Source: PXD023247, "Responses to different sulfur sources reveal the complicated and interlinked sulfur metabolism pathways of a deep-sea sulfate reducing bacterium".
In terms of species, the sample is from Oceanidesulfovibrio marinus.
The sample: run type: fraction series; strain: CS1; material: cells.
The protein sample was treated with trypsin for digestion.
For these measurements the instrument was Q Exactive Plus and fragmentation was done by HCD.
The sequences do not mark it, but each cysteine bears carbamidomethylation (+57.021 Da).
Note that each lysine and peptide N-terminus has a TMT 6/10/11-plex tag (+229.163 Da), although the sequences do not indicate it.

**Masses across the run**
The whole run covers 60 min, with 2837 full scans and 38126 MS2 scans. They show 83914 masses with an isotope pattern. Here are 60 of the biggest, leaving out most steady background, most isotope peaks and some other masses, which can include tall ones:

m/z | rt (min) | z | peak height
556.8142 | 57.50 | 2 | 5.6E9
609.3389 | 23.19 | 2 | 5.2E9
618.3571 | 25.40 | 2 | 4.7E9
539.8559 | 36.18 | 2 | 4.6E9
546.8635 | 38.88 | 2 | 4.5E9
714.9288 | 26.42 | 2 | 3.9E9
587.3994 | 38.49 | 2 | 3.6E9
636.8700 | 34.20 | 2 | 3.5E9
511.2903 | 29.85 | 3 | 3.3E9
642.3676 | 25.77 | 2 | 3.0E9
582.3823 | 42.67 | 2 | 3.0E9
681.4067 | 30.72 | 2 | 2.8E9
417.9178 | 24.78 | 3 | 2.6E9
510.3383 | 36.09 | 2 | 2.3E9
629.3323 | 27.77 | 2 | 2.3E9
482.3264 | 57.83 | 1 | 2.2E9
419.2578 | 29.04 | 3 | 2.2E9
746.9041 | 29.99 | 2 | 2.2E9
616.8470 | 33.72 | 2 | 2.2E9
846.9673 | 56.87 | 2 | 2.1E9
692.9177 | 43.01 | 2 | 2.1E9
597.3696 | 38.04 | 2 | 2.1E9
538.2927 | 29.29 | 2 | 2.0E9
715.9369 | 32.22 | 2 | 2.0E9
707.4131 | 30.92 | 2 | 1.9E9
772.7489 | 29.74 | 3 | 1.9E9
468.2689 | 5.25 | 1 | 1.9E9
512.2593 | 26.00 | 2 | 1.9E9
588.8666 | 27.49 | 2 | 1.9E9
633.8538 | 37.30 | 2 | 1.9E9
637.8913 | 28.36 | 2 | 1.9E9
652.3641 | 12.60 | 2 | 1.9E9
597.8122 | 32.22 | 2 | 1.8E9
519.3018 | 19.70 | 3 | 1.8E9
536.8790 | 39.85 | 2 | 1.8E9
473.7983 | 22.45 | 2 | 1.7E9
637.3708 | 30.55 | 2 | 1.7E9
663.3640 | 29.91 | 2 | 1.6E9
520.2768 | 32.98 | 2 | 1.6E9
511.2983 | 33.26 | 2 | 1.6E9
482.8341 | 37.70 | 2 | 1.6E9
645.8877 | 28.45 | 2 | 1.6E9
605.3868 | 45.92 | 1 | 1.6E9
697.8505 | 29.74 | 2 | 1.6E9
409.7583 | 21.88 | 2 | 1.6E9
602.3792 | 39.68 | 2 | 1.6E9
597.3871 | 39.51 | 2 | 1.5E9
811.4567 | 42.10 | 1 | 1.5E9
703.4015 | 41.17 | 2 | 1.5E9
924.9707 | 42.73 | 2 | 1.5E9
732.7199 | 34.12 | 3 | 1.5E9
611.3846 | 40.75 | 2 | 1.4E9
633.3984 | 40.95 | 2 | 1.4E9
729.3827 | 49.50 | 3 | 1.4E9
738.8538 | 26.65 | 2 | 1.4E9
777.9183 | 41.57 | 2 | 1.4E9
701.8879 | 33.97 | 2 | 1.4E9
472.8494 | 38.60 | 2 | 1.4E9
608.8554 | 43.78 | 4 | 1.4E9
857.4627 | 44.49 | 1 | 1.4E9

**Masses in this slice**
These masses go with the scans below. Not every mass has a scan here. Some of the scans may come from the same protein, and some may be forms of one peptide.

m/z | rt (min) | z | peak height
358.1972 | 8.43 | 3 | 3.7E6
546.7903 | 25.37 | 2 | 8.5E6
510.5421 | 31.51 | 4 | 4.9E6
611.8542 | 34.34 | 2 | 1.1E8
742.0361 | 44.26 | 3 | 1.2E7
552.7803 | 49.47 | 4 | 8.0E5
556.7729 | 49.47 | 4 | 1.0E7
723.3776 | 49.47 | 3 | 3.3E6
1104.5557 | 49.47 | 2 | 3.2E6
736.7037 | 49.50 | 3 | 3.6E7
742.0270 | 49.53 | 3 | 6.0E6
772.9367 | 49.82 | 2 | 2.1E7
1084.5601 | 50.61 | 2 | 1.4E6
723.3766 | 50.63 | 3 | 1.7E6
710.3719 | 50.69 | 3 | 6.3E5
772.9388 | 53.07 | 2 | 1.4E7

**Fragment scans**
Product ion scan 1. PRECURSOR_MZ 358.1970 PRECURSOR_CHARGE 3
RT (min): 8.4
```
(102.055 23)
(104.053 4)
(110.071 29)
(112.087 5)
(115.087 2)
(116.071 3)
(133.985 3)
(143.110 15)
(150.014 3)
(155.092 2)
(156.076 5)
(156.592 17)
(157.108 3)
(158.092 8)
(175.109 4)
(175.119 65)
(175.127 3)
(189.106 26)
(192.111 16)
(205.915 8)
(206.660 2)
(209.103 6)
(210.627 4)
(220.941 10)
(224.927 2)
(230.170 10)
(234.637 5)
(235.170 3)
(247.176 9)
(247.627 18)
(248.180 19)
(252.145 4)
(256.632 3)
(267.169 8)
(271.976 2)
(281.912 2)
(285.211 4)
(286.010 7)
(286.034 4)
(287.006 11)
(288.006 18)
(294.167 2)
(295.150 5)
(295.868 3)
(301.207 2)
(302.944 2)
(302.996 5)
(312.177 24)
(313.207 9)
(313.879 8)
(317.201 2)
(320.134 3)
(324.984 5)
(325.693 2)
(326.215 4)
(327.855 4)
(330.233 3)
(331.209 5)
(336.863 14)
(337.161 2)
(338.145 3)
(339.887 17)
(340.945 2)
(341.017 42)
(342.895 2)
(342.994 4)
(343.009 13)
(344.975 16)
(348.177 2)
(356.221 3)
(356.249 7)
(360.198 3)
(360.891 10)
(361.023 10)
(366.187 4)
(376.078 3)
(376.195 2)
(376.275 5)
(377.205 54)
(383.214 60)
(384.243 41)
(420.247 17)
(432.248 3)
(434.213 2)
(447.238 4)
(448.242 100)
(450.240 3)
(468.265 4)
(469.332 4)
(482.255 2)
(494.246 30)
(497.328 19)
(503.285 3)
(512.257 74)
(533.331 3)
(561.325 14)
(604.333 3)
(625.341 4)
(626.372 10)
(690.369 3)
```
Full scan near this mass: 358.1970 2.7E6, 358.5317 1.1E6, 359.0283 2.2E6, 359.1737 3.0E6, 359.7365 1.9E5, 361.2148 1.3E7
Candidate peptides:
1. M[Oxidation]ALEAHR, 99%
Peak labels:
mz,ion
102.055,imm. E
104.053,imm. M
110.071,imm. H
112.087,imm. R-NH3
156.592,y2²⁺
157.108,y1-H2O
158.092,y1-NH3
175.119,y1
192.111,y3²⁺
209.103,int AH
230.170,cleaved tag
247.627,y4-H2O²⁺
256.632,y4²⁺
294.167,y2-H2O
295.150,y2-NH3
312.177,y2
320.134,int EAH-H2O
336.863,parent-CH4SO³⁺
338.145,int EAH
366.187,y3-NH3
377.205,b1
383.214,y3
384.243,b2-CH4SO
420.247,a2
448.242,b2
494.246,y4-H2O
497.328,b3-CH4SO
512.257,y4
533.331,a3
561.325,b3
625.341,y5
626.372,b4-CH4SO
690.369,b4

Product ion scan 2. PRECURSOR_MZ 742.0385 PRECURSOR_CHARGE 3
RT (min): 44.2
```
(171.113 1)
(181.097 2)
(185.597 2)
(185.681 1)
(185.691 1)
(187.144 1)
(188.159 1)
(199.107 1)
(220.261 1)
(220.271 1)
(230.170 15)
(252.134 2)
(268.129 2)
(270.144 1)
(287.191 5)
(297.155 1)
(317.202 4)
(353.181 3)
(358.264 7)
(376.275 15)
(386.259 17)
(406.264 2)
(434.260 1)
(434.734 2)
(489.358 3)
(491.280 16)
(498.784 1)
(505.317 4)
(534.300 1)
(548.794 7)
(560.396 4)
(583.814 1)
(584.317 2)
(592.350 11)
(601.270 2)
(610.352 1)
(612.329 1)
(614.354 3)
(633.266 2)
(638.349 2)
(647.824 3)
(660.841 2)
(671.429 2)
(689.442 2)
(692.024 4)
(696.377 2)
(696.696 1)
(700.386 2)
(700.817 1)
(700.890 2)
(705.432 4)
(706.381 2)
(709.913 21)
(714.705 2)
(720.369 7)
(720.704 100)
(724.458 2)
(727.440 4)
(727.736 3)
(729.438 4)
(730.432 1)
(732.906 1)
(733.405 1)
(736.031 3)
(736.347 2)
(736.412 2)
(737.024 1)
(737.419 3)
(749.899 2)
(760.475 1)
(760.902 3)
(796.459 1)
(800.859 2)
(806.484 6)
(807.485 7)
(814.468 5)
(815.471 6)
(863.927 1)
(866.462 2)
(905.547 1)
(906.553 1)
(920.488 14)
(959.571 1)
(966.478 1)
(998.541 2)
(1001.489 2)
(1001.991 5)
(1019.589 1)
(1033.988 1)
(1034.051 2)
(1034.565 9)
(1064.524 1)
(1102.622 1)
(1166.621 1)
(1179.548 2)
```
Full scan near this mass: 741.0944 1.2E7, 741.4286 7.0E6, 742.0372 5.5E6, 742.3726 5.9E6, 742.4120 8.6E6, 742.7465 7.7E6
Candidate peptides:
1. GFGFVEM[Oxidation]DDAGAAEAIK, carrying a sodium ion in place of a proton (+21.982 Da) at an undetermined site, 90%
Peak labels:
mz,ion
230.170,cleaved tag
287.191,b1
358.264,y1-H2O
376.275,y1
406.264,a2
434.260,b2
489.358,y2
491.280,b3
548.794,y9²⁺
560.396,y3
610.352,a4
638.349,b4
671.429,y4-H2O
689.442,y4
720.704,parent-CH4SO³⁺
736.031,parent-H2O³⁺
737.419,b5
760.475,y5
866.462,b6
959.571,y8
1064.524,b8-CH4SO

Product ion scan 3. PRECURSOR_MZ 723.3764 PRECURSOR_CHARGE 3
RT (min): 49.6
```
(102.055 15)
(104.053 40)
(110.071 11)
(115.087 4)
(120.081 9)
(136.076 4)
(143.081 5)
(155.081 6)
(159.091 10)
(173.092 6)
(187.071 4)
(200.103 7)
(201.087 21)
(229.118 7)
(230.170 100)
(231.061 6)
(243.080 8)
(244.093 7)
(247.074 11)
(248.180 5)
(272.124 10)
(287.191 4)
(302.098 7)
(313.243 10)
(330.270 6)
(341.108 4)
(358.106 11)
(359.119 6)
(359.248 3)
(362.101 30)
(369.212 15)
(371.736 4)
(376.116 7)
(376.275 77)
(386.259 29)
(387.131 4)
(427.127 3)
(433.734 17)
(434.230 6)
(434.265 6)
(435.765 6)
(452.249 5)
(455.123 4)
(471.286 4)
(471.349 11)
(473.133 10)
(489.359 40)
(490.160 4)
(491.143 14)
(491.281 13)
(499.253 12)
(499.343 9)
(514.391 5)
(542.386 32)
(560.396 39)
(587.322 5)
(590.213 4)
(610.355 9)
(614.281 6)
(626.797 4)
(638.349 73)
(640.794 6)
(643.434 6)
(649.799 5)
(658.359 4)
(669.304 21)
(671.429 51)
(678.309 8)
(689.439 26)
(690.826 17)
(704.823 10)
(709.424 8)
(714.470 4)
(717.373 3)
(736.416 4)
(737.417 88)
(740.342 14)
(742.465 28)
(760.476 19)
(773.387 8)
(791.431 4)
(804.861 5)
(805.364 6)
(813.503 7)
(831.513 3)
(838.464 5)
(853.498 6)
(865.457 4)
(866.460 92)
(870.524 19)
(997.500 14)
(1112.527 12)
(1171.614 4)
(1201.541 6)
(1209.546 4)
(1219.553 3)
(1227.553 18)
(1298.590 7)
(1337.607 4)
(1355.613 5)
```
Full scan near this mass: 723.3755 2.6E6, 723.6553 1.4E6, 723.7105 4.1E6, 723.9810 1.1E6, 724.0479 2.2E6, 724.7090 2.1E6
Candidate peptides: unidentified

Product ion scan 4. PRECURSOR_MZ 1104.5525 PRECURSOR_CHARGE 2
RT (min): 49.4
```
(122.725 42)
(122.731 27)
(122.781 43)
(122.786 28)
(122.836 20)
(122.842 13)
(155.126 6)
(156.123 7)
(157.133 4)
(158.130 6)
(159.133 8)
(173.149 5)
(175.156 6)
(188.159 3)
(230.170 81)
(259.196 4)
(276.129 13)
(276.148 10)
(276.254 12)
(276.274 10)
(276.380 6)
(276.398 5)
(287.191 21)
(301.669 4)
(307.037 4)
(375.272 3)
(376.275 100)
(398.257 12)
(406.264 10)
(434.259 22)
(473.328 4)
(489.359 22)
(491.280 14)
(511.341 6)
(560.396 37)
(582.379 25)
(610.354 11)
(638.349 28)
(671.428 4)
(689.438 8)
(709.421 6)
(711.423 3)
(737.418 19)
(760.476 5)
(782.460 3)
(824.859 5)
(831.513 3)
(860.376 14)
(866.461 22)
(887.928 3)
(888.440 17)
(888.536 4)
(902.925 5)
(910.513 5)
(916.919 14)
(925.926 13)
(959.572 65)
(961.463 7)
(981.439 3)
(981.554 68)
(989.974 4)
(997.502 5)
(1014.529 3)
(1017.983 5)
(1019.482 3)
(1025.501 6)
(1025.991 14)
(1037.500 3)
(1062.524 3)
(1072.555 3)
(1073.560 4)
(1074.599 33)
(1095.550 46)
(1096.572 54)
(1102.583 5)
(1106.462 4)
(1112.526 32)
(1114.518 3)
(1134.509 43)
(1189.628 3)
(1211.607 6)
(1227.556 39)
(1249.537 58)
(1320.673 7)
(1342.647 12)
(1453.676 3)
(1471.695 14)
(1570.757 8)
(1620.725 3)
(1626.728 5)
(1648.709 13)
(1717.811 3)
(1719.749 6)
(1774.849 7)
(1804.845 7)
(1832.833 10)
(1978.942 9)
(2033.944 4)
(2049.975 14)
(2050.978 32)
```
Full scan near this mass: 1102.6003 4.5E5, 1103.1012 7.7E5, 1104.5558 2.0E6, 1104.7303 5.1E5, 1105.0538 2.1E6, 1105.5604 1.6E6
Compared with scan 2, the neutral mass is about 16.00 Da lighter. Recurring here: that scan's b2, b3, b4, b5, b6, y1, y2 and y3.
Candidate peptides:
1. GFGFVEMDDAGAAEAIK plus a sodium ion in place of a proton (+21.982 Da), site not determined, 90%
Peak labels:
mz,ion
230.170,cleaved tag
259.196,a1
287.191,b1
376.275,y1
406.264,a2
434.259,b2
489.359,y2
491.280,b3
560.396,y3
610.354,a4
638.349,b4
709.421,a5
711.423,y4
737.418,b5
782.460,y5
866.461,b6
887.928,y15²⁺
910.513,y7
961.463,y16²⁺
981.554,y8
997.502,b7
1095.550,parent-H2O²⁺
1096.572,y9
1112.526,b8
1211.607,y10
1227.556,b9
1342.647,y11
1453.676,y12-H2O
1471.695,y12
1570.757,y13
1620.725,a14
1648.709,b14
1719.749,b15
1774.849,y15
1804.845,a16
1832.833,b16

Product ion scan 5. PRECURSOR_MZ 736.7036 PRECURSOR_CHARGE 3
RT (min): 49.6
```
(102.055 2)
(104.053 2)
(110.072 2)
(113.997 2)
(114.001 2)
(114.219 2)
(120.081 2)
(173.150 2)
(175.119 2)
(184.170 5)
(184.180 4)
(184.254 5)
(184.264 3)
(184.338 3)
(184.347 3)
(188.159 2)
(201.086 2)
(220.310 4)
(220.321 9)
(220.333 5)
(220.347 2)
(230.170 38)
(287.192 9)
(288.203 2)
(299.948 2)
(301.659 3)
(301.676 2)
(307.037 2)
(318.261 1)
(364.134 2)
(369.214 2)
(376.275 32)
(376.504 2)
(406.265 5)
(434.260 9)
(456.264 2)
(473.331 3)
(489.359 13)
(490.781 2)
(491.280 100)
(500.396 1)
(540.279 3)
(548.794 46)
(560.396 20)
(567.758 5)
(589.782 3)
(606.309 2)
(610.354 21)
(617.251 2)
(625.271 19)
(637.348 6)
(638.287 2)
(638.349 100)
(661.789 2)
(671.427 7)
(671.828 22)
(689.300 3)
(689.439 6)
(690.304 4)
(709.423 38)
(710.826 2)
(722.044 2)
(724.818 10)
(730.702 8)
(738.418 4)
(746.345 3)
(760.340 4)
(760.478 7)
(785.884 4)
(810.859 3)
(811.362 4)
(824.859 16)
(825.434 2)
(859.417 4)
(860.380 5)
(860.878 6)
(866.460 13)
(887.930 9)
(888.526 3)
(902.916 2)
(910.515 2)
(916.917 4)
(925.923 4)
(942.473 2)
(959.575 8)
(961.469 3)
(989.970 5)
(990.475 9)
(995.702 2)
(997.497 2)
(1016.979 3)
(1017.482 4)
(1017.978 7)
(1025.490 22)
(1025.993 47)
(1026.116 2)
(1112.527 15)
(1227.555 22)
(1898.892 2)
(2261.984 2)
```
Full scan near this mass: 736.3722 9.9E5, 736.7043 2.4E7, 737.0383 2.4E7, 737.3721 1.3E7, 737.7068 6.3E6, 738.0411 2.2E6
The same neutral mass as scan 4, in a different charge state and at about the same time. A modification may sit on another residue here, which would move the fragments between the two sites. The peaks in common include that scan's b6, b7, b8, y1, y2, y3, y15²⁺ and y16²⁺.
Candidate peptides:
1. GFGFVEMDDAGAAEAIK with a sodium ion in place of a proton (+21.982 Da); the site is not settled, 90%
Peak labels:
mz,ion
102.055,imm. E
104.053,imm. M
120.081,imm. F
201.086,int AE
230.170,cleaved tag
287.192,b1
376.275,y1
406.265,a2
434.260,b2
489.359,y2
491.280,b3
540.279,y9-NH3²⁺
548.794,y9²⁺
560.396,y3
606.309,y10²⁺
610.354,a4
638.349,b4
671.427,y4-H2O
671.828,y11²⁺
689.439,y4
730.702,parent-H2O³⁺
760.478,y5
785.884,y13²⁺
859.417,y14²⁺
866.460,b6
887.930,y15²⁺
959.575,y8
961.469,y16²⁺
997.497,b7
1112.527,b8

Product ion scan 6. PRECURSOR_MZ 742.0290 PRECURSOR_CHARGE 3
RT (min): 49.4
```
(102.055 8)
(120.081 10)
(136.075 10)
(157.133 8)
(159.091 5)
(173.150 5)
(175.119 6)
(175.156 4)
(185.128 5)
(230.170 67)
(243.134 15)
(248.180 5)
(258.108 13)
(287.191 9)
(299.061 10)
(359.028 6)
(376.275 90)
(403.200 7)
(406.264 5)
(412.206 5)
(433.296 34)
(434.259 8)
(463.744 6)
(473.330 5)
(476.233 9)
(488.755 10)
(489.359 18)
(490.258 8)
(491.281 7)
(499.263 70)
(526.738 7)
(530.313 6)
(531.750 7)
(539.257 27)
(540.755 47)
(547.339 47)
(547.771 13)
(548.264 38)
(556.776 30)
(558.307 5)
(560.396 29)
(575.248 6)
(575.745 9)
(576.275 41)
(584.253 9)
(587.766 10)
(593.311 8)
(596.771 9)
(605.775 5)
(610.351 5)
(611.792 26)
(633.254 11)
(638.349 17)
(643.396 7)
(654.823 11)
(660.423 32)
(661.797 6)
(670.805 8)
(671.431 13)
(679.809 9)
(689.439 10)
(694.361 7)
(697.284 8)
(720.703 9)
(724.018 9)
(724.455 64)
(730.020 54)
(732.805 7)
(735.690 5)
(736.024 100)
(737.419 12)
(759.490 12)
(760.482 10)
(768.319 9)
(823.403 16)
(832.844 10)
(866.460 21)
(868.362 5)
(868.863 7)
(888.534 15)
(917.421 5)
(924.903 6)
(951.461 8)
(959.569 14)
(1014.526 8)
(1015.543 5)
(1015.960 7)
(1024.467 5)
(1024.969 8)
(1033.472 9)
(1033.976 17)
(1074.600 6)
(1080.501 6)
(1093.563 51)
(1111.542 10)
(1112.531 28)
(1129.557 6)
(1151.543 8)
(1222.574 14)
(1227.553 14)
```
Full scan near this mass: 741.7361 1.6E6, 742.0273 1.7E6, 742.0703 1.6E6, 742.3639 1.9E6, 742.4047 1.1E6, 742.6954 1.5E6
Against scan 4, the neutral mass is about 15.97 Da heavier. Recurring here: scan 4's b3, b4, b5, b6, b8, y1, y2 and y3.
Candidate peptides:
1. GFGFVEMDDAGAAEAIK and a calcium ion in place of two protons (+37.947 Da), position not fixed by the fragments, 90%
Peak labels:
mz,ion
102.055,imm. E
120.081,imm. F
230.170,cleaved tag
287.191,b1
376.275,y1
406.264,a2
434.259,b2
489.359,y2
491.281,b3
547.771,y9-H2O²⁺
548.264,y9-NH3²⁺
556.776,y9²⁺
560.396,y3
605.775,y10-NH3²⁺
610.351,a4
638.349,b4
670.805,y11-H2O²⁺
671.431,y4-H2O
679.809,y11²⁺
689.439,y4
736.024,parent-H2O³⁺
737.419,b5
760.482,y5
866.460,b6
888.534,y7
959.569,y8
1112.531,b8

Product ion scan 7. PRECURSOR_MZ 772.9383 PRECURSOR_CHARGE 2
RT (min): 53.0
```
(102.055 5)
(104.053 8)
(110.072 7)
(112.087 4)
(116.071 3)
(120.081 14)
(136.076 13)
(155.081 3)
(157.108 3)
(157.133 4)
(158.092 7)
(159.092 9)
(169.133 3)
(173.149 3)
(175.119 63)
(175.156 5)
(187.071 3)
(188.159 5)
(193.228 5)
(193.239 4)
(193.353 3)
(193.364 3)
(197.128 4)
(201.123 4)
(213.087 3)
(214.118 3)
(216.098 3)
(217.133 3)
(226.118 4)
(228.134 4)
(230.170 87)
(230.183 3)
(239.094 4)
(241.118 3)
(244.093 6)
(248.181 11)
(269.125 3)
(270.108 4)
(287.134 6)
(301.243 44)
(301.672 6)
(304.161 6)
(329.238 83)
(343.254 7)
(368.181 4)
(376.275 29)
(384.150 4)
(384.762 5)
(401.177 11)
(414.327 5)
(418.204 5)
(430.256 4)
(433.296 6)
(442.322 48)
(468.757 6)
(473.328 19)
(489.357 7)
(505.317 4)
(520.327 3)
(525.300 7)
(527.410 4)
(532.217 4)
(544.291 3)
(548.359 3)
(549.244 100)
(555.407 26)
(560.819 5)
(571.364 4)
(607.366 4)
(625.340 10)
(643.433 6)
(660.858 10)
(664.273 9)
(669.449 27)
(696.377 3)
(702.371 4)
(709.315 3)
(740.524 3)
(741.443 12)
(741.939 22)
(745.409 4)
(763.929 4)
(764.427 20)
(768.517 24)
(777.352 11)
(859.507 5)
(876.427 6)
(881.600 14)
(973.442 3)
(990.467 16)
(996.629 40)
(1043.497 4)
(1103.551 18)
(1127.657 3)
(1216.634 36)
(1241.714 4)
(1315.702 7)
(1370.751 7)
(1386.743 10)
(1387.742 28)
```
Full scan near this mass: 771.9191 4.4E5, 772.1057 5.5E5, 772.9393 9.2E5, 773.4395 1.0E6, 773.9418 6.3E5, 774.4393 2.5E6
Candidate peptides:
1. VLLIAGGWSDER, 90%
Peak labels:
mz,ion
102.055,imm. E
112.087,imm. R-NH3
157.108,y1-H2O
158.092,y1-NH3
159.092,imm. W
175.119,y1
230.170,cleaved tag
287.134,y2-NH3
301.243,a1
304.161,y2
329.238,b1
401.177,y3-H2O
414.327,a2
442.322,b2
527.410,a3
555.407,b3
763.929,parent-H2O²⁺
764.427,parent-NH3²⁺
973.442,y9-NH3
990.467,y9
1103.551,y10
1216.634,y11
1241.714,b10
1370.751,b11

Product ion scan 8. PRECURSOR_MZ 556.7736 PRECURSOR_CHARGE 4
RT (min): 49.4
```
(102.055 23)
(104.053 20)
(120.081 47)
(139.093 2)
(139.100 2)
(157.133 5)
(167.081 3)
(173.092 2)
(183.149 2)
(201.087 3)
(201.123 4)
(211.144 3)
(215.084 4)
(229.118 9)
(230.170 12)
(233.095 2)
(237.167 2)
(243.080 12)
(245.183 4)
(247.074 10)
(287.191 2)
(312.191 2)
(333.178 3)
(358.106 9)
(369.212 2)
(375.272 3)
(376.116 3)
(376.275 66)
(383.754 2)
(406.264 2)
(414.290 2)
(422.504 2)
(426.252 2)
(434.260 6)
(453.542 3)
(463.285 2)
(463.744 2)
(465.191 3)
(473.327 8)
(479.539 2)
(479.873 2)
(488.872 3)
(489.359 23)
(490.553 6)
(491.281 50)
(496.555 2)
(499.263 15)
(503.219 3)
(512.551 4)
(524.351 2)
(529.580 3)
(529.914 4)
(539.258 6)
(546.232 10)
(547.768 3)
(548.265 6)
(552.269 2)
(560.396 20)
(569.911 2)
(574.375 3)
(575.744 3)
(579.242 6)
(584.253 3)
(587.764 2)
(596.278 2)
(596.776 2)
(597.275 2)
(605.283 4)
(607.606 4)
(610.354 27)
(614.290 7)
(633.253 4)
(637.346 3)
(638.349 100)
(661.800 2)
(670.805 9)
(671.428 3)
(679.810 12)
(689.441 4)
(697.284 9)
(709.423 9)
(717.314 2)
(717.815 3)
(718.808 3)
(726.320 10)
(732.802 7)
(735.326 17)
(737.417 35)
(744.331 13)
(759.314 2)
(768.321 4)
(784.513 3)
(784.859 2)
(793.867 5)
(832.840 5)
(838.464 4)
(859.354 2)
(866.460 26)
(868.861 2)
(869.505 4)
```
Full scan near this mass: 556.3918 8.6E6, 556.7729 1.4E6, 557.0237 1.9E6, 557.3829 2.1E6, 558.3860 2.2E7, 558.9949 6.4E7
Candidate peptides: no confident match

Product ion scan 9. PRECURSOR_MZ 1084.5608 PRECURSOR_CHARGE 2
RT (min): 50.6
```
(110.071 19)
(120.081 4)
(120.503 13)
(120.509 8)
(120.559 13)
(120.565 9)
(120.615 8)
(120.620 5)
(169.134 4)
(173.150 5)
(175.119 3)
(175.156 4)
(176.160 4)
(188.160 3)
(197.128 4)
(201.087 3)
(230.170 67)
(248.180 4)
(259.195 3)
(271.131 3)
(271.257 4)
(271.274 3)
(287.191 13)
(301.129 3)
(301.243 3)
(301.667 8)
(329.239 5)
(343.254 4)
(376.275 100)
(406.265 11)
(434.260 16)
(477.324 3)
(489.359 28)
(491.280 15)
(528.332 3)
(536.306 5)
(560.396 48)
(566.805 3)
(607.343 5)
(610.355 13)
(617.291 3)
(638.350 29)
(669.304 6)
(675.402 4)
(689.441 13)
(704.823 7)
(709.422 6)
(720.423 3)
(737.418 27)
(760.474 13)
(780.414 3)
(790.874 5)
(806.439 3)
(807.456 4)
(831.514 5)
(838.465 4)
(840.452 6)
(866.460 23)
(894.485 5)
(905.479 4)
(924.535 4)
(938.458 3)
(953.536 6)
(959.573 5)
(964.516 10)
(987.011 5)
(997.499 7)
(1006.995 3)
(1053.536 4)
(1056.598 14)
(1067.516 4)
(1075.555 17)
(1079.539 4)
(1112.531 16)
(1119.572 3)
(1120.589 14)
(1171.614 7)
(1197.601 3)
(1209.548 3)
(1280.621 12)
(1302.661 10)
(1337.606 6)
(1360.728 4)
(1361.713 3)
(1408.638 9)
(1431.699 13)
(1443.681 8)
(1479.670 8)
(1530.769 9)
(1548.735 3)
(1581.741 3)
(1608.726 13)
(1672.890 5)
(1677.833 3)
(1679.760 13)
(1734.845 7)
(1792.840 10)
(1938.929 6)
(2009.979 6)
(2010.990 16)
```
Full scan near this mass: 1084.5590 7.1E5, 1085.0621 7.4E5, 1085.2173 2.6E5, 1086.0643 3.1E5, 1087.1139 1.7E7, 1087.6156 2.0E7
Relative to scan 5, this peptide measures about 39.98 Da lighter. Shared peaks include scan 5's b7, b8, y1, y2, y3, y4, y5 and y8.
Candidate peptides:
1. GFGFVEMDD[Dehydrated]AGAAEAIK, 90%
Peak labels:
mz,ion
120.081,imm. F
201.087,int AE
230.170,cleaved tag
259.195,a1
287.191,b1
376.275,y1
406.265,a2
434.260,b2
489.359,y2
491.280,b3
560.396,y3
610.355,a4
638.350,b4
689.441,y4
709.422,a5
737.418,b5
760.474,y5
831.514,y6
838.465,a6
866.460,b6
959.573,y8
997.499,b7
1056.598,y9
1075.555,parent-H2O²⁺
1112.531,b8
1171.614,y10
1209.548,b9
1302.661,y11
1337.606,b11
1408.638,b12
1431.699,y12
1479.670,b13
1530.769,y13
1608.726,b14
1677.833,y14
1679.760,b15
1734.845,y15
1792.840,b16

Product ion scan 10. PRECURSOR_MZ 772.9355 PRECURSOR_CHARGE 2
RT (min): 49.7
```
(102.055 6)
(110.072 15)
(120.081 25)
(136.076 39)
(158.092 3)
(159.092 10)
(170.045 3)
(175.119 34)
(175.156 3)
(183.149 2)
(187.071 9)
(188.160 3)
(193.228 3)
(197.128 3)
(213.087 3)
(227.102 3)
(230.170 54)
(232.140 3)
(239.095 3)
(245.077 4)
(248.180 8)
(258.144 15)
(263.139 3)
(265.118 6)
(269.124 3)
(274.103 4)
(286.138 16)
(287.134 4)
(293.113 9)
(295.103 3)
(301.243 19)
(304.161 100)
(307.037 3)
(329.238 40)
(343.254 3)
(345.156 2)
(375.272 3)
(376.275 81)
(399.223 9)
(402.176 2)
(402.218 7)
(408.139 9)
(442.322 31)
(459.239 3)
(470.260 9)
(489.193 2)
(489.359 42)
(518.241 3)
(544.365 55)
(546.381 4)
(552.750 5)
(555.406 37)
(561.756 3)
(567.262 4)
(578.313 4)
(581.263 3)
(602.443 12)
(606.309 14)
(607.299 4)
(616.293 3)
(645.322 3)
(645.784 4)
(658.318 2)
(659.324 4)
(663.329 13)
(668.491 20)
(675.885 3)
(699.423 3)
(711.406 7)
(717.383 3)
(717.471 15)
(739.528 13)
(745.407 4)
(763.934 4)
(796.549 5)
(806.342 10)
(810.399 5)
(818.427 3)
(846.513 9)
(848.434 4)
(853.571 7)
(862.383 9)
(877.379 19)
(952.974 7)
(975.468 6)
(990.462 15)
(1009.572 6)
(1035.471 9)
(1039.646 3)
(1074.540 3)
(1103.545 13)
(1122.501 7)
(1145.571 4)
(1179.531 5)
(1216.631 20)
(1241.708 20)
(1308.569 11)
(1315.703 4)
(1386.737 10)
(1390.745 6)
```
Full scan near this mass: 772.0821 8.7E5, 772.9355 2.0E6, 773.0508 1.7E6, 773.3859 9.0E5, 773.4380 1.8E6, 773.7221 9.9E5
The same precursor as scan 7, but 3 min earlier. Shared peaks include that scan's b2, b3, b10, y1, y2, y9, y10 and y11.
Candidate peptides:
1. VLLIAGGWSDER, 99%
Peak labels:
mz,ion
102.055,imm. E
158.092,y1-NH3
159.092,imm. W
175.119,y1
230.170,cleaved tag
287.134,y2-NH3
301.243,a1
304.161,y2
329.238,b1
442.322,b2
489.193,y4-NH3
555.406,b3
668.491,b4
739.528,b5
763.934,parent-H2O²⁺
796.549,b6
806.342,y7
853.571,b7
877.379,y8
990.462,y9
1039.646,b8
1103.545,y10
1216.631,y11
1241.708,b10

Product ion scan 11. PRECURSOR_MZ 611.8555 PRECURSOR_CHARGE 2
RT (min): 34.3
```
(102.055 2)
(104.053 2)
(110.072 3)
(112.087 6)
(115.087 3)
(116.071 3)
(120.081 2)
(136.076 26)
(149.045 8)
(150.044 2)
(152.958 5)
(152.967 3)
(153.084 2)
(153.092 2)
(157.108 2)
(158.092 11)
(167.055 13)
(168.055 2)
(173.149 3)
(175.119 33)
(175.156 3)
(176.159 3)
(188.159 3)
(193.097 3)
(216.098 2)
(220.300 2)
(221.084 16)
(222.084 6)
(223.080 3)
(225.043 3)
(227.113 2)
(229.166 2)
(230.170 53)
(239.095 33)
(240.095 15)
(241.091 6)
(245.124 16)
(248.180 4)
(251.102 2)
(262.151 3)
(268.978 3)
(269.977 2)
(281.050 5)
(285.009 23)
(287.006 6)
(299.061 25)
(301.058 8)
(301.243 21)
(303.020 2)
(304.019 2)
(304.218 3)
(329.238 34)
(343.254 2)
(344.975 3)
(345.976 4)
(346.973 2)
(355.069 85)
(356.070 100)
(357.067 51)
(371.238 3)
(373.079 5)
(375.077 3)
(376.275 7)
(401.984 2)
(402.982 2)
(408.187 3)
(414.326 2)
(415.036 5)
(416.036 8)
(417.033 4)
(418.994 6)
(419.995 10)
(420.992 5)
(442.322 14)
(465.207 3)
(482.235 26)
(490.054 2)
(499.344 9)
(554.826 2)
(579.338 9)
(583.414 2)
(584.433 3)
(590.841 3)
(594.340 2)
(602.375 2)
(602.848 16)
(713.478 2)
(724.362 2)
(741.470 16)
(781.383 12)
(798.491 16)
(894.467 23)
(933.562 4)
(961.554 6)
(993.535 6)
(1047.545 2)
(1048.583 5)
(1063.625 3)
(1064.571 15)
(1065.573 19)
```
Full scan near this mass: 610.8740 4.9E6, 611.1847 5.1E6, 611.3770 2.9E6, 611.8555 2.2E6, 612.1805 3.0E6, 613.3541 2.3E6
Candidate peptides:
1. VLGLEGYSR, 99%
Peak labels:
mz,ion
102.055,imm. E
112.087,imm. R-NH3
136.076,imm. Y
157.108,y1-H2O
158.092,y1-NH3
175.119,y1
230.170,cleaved tag
245.124,y2-NH3
262.151,y2
301.243,a1
329.238,b1
408.187,y3-NH3
414.326,a2
442.322,b2
465.207,y4-NH3
482.235,y4
499.344,b3
602.848,parent-H2O²⁺
713.478,a5
724.362,y6
741.470,b5
781.383,y7
798.491,b6
894.467,y8
933.562,a7
961.554,b7
1048.583,b8

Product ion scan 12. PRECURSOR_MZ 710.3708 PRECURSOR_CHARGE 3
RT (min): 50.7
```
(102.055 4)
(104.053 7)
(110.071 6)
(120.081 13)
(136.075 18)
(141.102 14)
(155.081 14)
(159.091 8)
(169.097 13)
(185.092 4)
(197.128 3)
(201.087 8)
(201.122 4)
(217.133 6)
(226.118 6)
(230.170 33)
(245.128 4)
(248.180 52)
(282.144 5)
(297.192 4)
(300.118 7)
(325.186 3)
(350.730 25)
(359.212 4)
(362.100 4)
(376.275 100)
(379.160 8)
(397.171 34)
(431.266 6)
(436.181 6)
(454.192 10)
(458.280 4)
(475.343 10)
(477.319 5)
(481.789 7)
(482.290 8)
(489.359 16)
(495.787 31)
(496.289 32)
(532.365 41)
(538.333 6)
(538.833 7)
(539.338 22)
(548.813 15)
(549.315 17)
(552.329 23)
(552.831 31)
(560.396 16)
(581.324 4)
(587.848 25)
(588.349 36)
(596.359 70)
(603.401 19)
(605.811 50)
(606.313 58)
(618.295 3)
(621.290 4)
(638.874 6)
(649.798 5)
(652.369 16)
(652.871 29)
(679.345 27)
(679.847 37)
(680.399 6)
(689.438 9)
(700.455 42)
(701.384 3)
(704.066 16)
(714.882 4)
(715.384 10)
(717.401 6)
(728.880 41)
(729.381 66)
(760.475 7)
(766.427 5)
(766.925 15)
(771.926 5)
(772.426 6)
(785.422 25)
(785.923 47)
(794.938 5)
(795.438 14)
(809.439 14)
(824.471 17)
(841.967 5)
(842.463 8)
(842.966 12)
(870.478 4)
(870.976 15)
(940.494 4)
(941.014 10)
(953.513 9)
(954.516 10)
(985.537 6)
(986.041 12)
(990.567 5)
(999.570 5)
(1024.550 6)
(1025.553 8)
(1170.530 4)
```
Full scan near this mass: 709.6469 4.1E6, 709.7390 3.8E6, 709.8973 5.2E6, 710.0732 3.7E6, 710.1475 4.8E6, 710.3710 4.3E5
Relative to scan 9, this peptide measures about 39.02 Da lighter. Recurring here: scan 9's y1, y2, y3, y4 and y5. Shifted by that mass: that scan's b9 to 1170.530 (b8 here).
Candidate peptides:
1. FGFVEMDDAGAAEAIK, 90%
Peak labels:
mz,ion
102.055,imm. E
104.053,imm. M
120.081,imm. F
230.170,cleaved tag
376.275,y1
489.359,y2
560.396,y3
581.324,b3
680.399,b4
689.438,y4
760.475,y5
809.439,b5
1170.530,b8

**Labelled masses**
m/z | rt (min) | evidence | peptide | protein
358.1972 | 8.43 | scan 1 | M[Oxidation]ALEAHR | ddl
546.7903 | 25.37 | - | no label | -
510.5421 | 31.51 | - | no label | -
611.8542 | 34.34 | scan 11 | VLGLEGYSR | ddl
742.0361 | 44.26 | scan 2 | GFGFVEM[Oxidation]DDAGAAEAIK with a sodium ion in place of a proton (+21.982 Da); the site is not settled | RNA-binding protein (A0A6P1ZFQ6)
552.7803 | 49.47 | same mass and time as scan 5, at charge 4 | GFGFVEMDDAGAAEAIK + a sodium ion in place of a proton (+21.982 Da) (site open) | RNA-binding protein (A0A6P1ZFQ6)
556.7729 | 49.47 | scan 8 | no label | -
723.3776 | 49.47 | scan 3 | no label | -
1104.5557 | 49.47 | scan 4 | GFGFVEMDDAGAAEAIK with a sodium ion in place of a proton (+21.982 Da); the site is not settled | RNA-binding protein (A0A6P1ZFQ6)
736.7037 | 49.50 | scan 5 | GFGFVEMDDAGAAEAIK, carrying a sodium ion in place of a proton (+21.982 Da) at an undetermined site | RNA-binding protein (A0A6P1ZFQ6)
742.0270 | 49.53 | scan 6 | GFGFVEMDDAGAAEAIK with a calcium ion in place of two protons (+37.947 Da); the site is not settled | RNA-binding protein (A0A6P1ZFQ6)
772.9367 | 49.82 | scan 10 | VLLIAGGWSDER | ddl
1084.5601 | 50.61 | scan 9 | GFGFVEMDD[Dehydrated]AGAAEAIK | RNA-binding protein (A0A6P1ZFQ6)
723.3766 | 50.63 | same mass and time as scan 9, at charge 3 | GFGFVEMDD[Dehydrated]AGAAEAIK | RNA-binding protein (A0A6P1ZFQ6)
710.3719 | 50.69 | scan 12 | FGFVEMDDAGAAEAIK | RNA-binding protein (A0A6P1ZFQ6)
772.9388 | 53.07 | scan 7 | VLLIAGGWSDER | ddl

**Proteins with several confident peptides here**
- Scans 1, 7, 10 and 11: 3 peptides of D-alanine--D-alanine ligase (ddl, A0ABX6NGQ0). These scans cover residues 3-14 and 232-247 of its 301 residues.
- Scans 2, 4, 5, 6, 9 and 12: 2 peptides of RNA-binding protein (DQK91_13565, A0A6P1ZFQ6). These scans cover residues 45-61 of its 87 residues.